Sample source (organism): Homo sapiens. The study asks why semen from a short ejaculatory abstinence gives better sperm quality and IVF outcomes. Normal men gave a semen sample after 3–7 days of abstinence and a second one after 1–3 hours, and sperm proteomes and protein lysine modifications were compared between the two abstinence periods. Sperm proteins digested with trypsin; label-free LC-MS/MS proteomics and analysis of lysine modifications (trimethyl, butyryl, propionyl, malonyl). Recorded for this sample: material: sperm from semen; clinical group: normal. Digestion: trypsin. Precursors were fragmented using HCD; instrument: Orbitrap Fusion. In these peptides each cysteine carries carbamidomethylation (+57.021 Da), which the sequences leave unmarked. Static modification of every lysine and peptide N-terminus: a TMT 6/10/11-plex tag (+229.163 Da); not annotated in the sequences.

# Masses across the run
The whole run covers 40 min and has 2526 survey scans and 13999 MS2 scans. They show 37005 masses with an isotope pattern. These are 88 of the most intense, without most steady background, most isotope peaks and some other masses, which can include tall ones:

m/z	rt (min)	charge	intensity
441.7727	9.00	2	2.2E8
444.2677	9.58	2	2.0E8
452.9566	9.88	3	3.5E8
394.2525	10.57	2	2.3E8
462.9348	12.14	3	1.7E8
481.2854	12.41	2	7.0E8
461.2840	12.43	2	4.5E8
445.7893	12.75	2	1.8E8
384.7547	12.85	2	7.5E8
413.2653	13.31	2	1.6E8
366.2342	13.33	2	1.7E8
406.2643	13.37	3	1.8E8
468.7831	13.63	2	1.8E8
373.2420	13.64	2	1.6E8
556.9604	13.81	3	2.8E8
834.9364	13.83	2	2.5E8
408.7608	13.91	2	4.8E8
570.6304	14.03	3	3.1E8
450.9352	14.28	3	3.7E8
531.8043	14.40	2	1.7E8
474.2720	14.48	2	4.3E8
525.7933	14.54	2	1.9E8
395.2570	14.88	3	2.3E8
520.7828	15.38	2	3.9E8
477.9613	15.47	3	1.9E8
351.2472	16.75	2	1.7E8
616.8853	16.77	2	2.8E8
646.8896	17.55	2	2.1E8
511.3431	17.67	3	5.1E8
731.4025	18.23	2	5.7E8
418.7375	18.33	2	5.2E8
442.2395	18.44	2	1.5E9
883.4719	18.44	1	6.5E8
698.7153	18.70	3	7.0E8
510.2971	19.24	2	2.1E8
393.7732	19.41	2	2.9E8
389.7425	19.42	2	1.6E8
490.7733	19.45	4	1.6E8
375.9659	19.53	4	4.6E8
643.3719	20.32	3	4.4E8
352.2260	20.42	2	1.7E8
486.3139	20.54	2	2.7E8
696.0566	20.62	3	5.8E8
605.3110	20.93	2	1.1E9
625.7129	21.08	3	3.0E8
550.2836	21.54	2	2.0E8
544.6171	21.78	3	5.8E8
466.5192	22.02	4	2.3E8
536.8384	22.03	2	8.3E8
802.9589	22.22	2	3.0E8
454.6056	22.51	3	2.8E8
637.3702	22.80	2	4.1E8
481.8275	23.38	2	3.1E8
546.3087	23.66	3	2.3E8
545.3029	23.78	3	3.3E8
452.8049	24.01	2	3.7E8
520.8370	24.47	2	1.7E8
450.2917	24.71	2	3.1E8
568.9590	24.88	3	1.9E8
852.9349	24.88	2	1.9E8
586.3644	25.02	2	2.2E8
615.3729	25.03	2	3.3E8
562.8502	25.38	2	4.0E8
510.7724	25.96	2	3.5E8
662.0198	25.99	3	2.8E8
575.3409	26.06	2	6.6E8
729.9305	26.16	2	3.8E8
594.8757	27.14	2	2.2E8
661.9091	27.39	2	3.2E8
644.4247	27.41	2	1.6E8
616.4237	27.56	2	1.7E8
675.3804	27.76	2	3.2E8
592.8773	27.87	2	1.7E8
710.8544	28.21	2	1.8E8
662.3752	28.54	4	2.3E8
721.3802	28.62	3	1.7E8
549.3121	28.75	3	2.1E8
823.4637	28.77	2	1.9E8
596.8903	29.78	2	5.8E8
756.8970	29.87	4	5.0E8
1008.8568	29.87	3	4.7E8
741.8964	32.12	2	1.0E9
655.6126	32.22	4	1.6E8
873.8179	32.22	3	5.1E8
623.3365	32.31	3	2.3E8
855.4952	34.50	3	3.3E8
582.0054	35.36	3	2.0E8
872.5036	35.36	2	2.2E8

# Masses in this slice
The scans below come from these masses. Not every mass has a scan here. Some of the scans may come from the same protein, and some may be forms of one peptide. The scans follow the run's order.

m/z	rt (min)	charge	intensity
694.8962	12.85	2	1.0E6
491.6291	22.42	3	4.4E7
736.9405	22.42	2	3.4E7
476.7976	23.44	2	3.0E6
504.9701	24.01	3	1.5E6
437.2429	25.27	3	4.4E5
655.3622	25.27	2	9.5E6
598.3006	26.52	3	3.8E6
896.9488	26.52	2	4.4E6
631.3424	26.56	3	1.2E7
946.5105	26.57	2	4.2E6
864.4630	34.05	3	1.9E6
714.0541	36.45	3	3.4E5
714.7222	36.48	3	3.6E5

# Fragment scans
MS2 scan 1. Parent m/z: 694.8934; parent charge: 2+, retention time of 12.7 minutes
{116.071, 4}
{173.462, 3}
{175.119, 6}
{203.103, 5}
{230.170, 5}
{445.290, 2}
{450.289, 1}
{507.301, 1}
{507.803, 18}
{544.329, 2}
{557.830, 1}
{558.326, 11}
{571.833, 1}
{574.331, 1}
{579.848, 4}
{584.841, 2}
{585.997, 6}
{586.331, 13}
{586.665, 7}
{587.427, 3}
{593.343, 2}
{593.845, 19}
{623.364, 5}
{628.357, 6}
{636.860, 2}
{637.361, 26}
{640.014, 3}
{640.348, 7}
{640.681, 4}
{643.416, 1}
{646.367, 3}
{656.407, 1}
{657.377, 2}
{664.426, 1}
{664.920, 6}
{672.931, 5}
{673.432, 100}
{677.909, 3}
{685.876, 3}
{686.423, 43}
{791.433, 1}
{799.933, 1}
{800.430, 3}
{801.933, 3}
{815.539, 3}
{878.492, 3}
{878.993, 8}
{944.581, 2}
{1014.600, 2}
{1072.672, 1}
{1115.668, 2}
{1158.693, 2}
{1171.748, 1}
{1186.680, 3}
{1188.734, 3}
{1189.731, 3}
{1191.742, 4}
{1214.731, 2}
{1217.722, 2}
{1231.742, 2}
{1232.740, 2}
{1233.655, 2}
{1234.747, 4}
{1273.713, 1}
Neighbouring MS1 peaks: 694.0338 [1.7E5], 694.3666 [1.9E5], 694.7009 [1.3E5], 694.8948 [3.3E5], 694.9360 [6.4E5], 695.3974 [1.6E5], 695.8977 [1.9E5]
Fragment ions: 116.071 is y1, 203.103 is y2, 230.170 is cleaved tag, 450.289 is b5 2+, 507.803 is b6 2+, 558.326 is b7 2+, 584.841 is b8-H2O 2+, 587.427 is b1, 593.845 is b8 2+, 628.357 is b9-H2O 2+, 637.361 is b9 2+, 1014.600 is b6, 1158.693 is a8, 1186.680 is b8, 1273.713 is b9
Peptide: KGPASDTASP
Reliability: secure

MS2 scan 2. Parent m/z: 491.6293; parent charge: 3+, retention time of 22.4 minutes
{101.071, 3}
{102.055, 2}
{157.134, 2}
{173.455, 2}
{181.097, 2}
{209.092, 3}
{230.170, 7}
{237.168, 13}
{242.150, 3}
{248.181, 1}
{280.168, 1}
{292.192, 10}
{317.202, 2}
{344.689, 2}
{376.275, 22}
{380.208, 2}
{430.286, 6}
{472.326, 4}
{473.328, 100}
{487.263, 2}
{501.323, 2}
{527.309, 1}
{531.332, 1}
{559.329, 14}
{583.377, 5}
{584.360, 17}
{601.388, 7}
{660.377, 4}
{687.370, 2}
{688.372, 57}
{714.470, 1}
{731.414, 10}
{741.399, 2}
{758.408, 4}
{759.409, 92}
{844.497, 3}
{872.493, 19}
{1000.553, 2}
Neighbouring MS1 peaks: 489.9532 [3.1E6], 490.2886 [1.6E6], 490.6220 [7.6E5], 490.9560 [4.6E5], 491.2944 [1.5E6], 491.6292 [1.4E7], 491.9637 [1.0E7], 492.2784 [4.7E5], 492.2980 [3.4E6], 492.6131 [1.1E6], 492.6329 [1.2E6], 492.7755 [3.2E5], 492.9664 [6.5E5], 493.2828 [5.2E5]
Fragment ions: 101.071 is imm. Q, 102.055 is imm. E, 230.170 is cleaved tag, 237.168 is y2 2+, 242.150 is internal-IQ, 317.202 is b1, 376.275 is y1, 430.286 is b2, 473.328 is y2, 531.332 is a3, 559.329 is b3, 583.377 is y3-H2O, 584.360 is y3-NH3, 601.388 is y3, 660.377 is a4, 688.372 is b4, 714.470 is y4, 731.414 is a5, 741.399 is b5-H2O, 759.409 is b5, 844.497 is a6, 872.493 is b6, 1000.553 is b7
Peptide: SLEEAIQPK
Reliability: secure

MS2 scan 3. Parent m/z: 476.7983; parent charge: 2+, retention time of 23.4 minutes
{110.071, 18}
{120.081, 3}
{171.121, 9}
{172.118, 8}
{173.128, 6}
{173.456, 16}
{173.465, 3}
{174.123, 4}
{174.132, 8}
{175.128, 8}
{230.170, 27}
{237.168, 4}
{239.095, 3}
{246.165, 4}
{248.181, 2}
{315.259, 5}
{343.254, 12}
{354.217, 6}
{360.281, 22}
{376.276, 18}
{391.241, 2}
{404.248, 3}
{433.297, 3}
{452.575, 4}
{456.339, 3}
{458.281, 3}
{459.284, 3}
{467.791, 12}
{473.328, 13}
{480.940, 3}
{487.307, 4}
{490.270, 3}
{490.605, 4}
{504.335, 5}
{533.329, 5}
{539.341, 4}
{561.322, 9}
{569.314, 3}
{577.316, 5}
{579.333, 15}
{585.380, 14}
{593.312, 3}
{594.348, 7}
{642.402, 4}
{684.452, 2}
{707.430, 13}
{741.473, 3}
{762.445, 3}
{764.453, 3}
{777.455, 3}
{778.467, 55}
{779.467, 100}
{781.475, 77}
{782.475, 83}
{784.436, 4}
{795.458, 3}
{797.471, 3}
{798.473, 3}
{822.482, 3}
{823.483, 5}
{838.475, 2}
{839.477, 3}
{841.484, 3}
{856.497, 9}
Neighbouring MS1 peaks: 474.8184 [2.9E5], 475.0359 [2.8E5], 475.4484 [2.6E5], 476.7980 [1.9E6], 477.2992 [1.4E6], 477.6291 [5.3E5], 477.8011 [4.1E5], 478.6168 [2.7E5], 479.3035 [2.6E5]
Fragment ions: none made
Peptide: no reliable match

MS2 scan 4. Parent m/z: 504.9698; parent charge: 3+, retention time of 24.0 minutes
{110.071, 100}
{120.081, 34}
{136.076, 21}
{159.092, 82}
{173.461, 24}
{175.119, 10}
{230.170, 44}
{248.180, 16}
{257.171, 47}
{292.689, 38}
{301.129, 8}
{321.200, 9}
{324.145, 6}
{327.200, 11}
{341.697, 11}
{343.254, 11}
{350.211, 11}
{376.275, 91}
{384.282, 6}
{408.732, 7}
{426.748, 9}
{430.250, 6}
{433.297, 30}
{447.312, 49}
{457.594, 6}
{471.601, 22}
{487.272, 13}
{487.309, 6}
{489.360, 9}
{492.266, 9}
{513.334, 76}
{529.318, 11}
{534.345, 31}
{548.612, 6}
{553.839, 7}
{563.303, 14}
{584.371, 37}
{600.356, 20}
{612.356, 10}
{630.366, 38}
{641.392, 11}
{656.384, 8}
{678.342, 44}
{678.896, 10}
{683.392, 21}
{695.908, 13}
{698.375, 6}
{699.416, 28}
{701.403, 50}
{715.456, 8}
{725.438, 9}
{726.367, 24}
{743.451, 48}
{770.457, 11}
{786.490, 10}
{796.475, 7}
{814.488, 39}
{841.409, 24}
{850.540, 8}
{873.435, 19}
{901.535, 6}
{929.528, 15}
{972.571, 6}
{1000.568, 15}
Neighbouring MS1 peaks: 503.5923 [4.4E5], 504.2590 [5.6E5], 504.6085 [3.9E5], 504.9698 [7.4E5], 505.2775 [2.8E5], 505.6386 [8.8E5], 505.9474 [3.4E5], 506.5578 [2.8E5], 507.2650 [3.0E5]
Fragment ions: 110.071 is imm. H, 230.170 is cleaved tag, 257.171 is y2 2+, 292.689 is y3 2+, 376.275 is y1, 513.334 is y2, 584.371 is y3, 814.488 is y5, 901.535 is a6, 929.528 is b6, 972.571 is a7, 1000.568 is b7
Peptide: QIDIMVAHK
Reliability: probable

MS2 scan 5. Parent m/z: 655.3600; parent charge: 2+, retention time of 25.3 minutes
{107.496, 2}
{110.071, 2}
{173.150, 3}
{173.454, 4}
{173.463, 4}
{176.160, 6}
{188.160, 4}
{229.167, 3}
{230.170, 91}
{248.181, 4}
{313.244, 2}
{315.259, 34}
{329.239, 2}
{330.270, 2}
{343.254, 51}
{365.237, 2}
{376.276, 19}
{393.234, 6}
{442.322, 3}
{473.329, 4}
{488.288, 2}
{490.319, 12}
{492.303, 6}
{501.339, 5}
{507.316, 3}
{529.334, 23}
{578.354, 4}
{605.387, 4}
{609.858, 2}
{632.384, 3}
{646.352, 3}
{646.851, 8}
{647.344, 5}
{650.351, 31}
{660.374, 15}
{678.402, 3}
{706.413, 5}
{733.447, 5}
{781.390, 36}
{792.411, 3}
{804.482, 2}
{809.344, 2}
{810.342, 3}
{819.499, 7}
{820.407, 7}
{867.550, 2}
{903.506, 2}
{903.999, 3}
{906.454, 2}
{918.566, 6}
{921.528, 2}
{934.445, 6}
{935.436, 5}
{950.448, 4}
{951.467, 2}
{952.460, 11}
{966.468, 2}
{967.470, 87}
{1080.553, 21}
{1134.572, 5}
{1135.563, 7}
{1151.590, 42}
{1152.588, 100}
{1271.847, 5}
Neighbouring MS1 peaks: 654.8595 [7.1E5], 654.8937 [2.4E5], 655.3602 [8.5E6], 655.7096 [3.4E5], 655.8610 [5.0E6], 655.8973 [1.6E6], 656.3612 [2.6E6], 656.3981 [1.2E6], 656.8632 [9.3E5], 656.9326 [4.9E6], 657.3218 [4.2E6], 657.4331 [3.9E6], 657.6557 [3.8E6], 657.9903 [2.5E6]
Fragment ions: 230.170 is cleaved tag, 315.259 is a1, 343.254 is b1, 376.276 is y1, 490.319 is y3, 501.339 is a2, 529.334 is b2, 632.384 is a3, 646.352 is precursor-H2O 2+, 646.851 is precursor-NH3 2+, 650.351 is y4, 660.374 is b3, 781.390 is y5, 792.411 is a4, 820.407 is b4, 906.454 is a6, 934.445 is b6, 950.448 is y6-NH3, 967.470 is y6
Peptide: IWMCGGK
Reliability: secure

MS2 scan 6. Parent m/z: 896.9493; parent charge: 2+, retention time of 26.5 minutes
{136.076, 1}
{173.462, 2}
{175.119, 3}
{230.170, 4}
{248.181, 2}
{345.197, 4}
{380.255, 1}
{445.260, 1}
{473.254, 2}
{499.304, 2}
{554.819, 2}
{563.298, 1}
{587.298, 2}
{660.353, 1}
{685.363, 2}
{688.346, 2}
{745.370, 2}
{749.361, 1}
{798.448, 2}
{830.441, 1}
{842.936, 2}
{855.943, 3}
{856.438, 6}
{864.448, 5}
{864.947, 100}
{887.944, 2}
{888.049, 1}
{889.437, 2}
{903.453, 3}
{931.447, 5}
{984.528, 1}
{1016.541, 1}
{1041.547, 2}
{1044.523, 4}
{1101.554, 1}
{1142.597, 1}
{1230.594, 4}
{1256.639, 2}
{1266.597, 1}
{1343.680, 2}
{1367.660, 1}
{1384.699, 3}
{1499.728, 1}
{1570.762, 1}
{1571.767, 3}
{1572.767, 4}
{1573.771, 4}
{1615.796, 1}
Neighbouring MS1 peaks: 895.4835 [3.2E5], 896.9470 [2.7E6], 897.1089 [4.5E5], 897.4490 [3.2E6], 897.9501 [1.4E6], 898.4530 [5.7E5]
Fragment ions: 175.119 is y1, 230.170 is cleaved tag, 345.197 is b1, 445.260 is a2, 473.254 is b2, 563.298 is y5, 587.298 is b3, 660.353 is a4, 685.363 is y7-CH4SO, 688.346 is b4, 745.370 is b5, 749.361 is y7, 798.448 is y8-CH4SO, 864.947 is precursor-CH4SO 2+, 887.944 is precursor-H2O 2+, 903.453 is a6, 931.447 is b6, 984.528 is y9-CH4SO, 1016.541 is a7, 1041.547 is y10-CH4SO, 1044.523 is b7, 1101.554 is b8, 1142.597 is y11-CH4SO, 1230.594 is b9, 1256.639 is y12-CH4SO, 1343.680 is b10, 1384.699 is y13-CH4SO
Peptide: DQNTGWIGELGAM(+15.99)R
Reliability: secure

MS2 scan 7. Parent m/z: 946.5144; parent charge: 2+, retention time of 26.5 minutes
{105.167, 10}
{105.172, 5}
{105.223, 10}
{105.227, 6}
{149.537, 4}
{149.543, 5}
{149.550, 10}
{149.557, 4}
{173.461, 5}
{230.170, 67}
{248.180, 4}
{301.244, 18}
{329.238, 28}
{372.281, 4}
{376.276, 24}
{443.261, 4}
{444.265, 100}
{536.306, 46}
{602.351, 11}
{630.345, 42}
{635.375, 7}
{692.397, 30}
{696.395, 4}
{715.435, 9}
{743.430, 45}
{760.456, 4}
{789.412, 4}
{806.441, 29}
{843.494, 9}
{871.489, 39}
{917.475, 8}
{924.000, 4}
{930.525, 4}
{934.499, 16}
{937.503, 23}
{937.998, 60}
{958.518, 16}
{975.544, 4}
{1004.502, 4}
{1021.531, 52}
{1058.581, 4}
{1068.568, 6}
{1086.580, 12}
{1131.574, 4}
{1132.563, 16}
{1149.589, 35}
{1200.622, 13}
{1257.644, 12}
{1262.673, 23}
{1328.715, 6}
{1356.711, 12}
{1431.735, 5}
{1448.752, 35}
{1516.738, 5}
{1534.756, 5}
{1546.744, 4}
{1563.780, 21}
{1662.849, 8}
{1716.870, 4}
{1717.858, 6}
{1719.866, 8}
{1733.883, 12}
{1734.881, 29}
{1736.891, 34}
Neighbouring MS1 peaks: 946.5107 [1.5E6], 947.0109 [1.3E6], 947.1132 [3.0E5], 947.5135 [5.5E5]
Fragment ions: 230.170 is cleaved tag, 301.244 is a1, 329.238 is b1, 376.276 is y1, 444.265 is b2, 536.306 is y2, 602.351 is a3, 630.345 is b3, 635.375 is y3, 692.397 is y4, 715.435 is a4, 743.430 is b4, 789.412 is y5-NH3, 806.441 is y5, 843.494 is a5, 871.489 is b5, 917.475 is y6-NH3, 930.525 is a6, 934.499 is y6, 937.503 is precursor-H2O 2+, 937.998 is precursor-NH3 2+, 958.518 is b6, 1004.502 is y7-NH3, 1021.531 is y7, 1058.581 is a7, 1068.568 is b7-H2O, 1086.580 is b7, 1131.574 is y8-H2O, 1132.563 is y8-NH3, 1149.589 is y8, 1200.622 is b8, 1257.644 is b9, 1262.673 is y9, 1328.715 is a10, 1356.711 is b10, 1431.735 is y10-NH3, 1448.752 is y10, 1516.738 is b11, 1546.744 is y11-NH3, 1563.780 is y11
Peptide: VDWLQSQNGVCK
Reliability: probable

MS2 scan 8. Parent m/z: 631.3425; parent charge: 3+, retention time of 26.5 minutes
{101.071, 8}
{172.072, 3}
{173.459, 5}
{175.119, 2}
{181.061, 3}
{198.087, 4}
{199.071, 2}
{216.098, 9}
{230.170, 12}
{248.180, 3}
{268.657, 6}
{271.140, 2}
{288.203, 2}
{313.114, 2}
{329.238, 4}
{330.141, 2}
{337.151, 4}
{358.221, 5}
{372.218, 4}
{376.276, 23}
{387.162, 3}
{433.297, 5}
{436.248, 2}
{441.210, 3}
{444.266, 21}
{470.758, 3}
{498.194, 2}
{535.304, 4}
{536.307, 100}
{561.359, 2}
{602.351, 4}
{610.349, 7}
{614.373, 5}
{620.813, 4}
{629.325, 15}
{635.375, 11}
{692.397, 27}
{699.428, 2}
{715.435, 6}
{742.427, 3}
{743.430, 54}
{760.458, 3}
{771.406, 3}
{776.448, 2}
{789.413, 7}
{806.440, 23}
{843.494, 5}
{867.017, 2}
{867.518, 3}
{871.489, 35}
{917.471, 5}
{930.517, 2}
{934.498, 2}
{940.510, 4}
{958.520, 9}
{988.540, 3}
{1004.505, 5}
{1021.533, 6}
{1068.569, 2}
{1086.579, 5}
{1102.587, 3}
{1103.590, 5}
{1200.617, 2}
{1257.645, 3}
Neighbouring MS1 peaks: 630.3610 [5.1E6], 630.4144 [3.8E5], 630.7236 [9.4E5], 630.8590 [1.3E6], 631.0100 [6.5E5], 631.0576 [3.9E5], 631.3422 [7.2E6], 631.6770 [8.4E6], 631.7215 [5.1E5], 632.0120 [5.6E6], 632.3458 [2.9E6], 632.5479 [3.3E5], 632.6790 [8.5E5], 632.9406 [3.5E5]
The same neutral mass as scan 7, at another charge and at about the same time. Recurring here: scan 7's b9, y1, y2, y3, y4, y5, y6 and y7.
Fragment ions: 101.071 is imm. Q, 172.072 is internal-NG, 198.087 is internal-QS-H2O, 216.098 is internal-QS, 230.170 is cleaved tag, 268.657 is y2 2+, 271.140 is internal-NGV, 329.238 is b1, 330.141 is internal-SQN, 376.276 is y1, 387.162 is internal-SQNG, 444.266 is b2, 536.307 is y2, 602.351 is a3, 635.375 is y3, 692.397 is y4, 715.435 is a4, 743.430 is b4, 789.413 is y5-NH3, 806.440 is y5, 843.494 is a5, 871.489 is b5, 917.471 is y6-NH3, 934.498 is y6, 940.510 is b6-H2O, 958.520 is b6, 1004.505 is y7-NH3, 1021.533 is y7, 1068.569 is b7-H2O, 1086.579 is b7, 1200.617 is b8, 1257.645 is b9
Peptide: VDWLQSQNGVCK
Reliability: secure

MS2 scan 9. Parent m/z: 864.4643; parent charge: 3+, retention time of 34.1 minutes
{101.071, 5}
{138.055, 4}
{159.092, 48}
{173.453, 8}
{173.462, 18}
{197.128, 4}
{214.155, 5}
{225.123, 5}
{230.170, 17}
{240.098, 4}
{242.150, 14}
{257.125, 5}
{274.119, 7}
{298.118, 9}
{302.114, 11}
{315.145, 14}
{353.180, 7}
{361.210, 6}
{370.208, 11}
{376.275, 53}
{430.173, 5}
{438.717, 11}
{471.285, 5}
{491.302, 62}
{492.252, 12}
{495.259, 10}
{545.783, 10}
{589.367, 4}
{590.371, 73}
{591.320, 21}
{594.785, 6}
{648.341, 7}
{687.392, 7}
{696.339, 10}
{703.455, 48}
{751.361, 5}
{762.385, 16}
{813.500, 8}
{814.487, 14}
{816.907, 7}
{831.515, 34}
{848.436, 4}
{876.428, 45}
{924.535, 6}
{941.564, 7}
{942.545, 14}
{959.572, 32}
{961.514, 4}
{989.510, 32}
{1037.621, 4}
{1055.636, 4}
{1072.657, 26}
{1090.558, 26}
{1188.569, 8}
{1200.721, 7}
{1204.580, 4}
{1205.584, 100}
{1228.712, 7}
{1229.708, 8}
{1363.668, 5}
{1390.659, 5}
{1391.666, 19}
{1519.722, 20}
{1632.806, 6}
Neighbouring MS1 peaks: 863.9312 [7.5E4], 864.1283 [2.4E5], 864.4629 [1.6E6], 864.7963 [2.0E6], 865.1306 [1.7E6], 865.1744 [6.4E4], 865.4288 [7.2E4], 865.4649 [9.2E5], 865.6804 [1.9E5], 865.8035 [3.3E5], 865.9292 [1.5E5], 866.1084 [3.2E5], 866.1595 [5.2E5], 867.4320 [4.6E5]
Fragment ions: 101.071 is imm. Q, 159.092 is imm. W, 214.155 is internal-QL-CO, 230.170 is cleaved tag, 242.150 is internal-QL, 257.125 is internal-QQ, 274.119 is internal-DW-CO, 302.114 is internal-DW, 315.145 is internal-WQ, 361.210 is b1, 370.208 is internal-QLQ, 376.275 is y1, 430.173 is internal-DWQ, 471.285 is y6-H2O 2+, 491.302 is y2, 492.252 is b2, 590.371 is y3, 591.320 is b3, 648.341 is b4, 703.455 is y4, 762.385 is b5, 813.500 is y5-H2O, 814.487 is y5-NH3, 831.515 is y5, 848.436 is a6, 876.428 is b6, 941.564 is y6-H2O, 942.545 is y6-NH3, 959.572 is y6, 961.514 is a7, 989.510 is b7, 1055.636 is y7-NH3, 1072.657 is y7, 1090.558 is b8, 1188.569 is b9-NH3, 1200.721 is y8, 1205.584 is b9, 1363.668 is a10, 1391.666 is b10, 1519.722 is b11, 1632.806 is b12
Peptide: MMVGNNLTDWQLQQLVDK
Reliability: secure

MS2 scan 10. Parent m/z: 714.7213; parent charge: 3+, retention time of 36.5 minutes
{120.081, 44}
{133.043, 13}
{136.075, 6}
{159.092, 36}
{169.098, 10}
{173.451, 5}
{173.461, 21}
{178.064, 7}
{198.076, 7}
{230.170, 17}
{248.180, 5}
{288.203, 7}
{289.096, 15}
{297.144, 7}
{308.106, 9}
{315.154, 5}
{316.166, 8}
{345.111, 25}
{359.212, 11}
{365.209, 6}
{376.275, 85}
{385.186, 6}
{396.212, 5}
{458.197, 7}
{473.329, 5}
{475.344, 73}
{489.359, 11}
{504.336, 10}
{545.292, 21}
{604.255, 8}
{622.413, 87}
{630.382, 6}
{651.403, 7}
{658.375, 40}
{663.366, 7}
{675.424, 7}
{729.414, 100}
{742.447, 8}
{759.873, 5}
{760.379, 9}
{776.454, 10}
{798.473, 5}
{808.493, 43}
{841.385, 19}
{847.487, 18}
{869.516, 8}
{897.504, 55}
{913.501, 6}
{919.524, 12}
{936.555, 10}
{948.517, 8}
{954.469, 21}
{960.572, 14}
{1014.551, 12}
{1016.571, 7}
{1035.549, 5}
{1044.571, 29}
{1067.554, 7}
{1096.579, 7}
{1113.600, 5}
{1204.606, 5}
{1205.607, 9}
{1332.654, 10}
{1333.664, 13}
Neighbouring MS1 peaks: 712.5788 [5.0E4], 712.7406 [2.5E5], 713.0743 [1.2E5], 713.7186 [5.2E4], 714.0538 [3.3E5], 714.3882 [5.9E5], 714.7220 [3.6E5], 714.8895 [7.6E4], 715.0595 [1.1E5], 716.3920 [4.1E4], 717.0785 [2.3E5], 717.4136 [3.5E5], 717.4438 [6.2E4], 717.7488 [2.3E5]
Fragment ions: 120.081 is imm. F, 133.043 is imm. C(cam), 159.092 is imm. W, 169.098 is internal-AP, 230.170 is cleaved tag, 289.096 is internal-CQ, 308.106 is internal-FC, 316.166 is internal-PAF, 359.212 is b1, 376.275 is y1, 475.344 is y2, 545.292 is b2, 604.255 is internal-PAFCQ, 622.413 is y3, 630.382 is a3, 658.375 is b3, 729.414 is b4, 808.493 is y4, 897.504 is b6, 919.524 is y5-NH3, 936.555 is y5, 1016.571 is a7, 1044.571 is b7, 1096.579 is y6, 1204.606 is b8, 1205.607 is b8 13C, 1332.654 is b9, 1333.664 is b9 13C
Peptide: EWIAPAFCQWFVK via the M+2 peak
Reliability: secure

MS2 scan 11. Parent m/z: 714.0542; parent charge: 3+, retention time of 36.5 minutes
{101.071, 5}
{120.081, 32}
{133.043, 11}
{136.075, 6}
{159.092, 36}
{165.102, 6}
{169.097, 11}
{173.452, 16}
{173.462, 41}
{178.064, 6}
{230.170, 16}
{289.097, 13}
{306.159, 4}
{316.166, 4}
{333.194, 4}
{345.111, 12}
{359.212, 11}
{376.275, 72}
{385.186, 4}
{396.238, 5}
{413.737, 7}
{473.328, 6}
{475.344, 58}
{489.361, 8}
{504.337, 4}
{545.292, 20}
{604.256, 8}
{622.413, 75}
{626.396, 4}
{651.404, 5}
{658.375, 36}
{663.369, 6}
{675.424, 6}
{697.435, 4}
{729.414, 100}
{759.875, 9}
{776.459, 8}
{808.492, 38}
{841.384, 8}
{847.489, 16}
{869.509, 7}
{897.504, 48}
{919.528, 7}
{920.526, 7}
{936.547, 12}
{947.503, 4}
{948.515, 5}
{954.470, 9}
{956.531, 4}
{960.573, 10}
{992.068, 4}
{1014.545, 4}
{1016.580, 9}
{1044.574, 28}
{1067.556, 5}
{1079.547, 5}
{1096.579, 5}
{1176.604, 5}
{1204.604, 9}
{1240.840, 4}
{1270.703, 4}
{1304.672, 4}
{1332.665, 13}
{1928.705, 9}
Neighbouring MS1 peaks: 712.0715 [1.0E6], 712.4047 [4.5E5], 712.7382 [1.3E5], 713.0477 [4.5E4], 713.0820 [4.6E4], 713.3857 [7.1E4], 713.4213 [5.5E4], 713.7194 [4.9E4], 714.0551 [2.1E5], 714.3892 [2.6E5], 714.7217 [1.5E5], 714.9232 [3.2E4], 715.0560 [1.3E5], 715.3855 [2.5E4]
Fragment ions: 101.071 is imm. Q, 120.081 is imm. F, 133.043 is imm. C(cam), 159.092 is imm. W, 169.097 is internal-AP, 230.170 is cleaved tag, 289.097 is internal-CQ, 316.166 is internal-PAF, 359.212 is b1, 376.275 is y1, 396.238 is y4-NH3 2+, 475.344 is y2, 545.292 is b2, 604.256 is internal-PAFCQ, 622.413 is y3, 658.375 is b3, 729.414 is b4, 808.492 is y4, 869.509 is a6, 897.504 is b6, 919.528 is y5-NH3, 920.526 is y5-NH3 13C, 936.547 is y5, 1016.580 is a7, 1044.574 is b7, 1079.547 is y6-NH3, 1096.579 is y6, 1176.604 is a8, 1204.604 is b8, 1304.672 is a9, 1332.665 is b9
Peptide: EWIAPAFCQWFVK
Reliability: secure

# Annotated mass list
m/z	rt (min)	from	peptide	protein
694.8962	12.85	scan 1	KGPASDTASP	IL4I1
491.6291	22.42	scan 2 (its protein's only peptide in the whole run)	SLEEAIQPK	TXNDC2 (rests on one peptide)
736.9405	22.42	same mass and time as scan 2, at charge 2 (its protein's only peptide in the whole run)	SLEEAIQPK	TXNDC2 (rests on one peptide)
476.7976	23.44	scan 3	unlabelled	-
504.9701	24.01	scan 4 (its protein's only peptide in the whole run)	QIDIMVAHK	CEP63 (rests on one peptide)
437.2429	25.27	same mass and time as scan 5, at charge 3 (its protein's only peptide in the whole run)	IWMCGGK	GALNT11 (rests on one peptide)
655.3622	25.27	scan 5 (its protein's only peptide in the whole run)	IWMCGGK	GALNT11 (rests on one peptide)
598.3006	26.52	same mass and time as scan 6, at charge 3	DQNTGWIGELGAM(+15.99)R	IL4I1
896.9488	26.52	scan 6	DQNTGWIGELGAM(+15.99)R	IL4I1
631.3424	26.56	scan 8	VDWLQSQNGVCK	AKAP3
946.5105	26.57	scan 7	VDWLQSQNGVCK	AKAP3
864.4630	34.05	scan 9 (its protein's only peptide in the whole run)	MMVGNNLTDWQLQQLVDK	PPP3R2 (rests on one peptide)
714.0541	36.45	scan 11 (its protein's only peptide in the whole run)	EWIAPAFCQWFVK	CPO (rests on one peptide)
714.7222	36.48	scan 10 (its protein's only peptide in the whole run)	EWIAPAFCQWFVK via the M+2 peak	CPO (rests on one peptide)

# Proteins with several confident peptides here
- Scans 1 and 6: 2 peptides of L-amino-acid oxidase (IL4I1, Q96RQ9). These scans cover residues 103-116 and 508-517 of its 567 residues.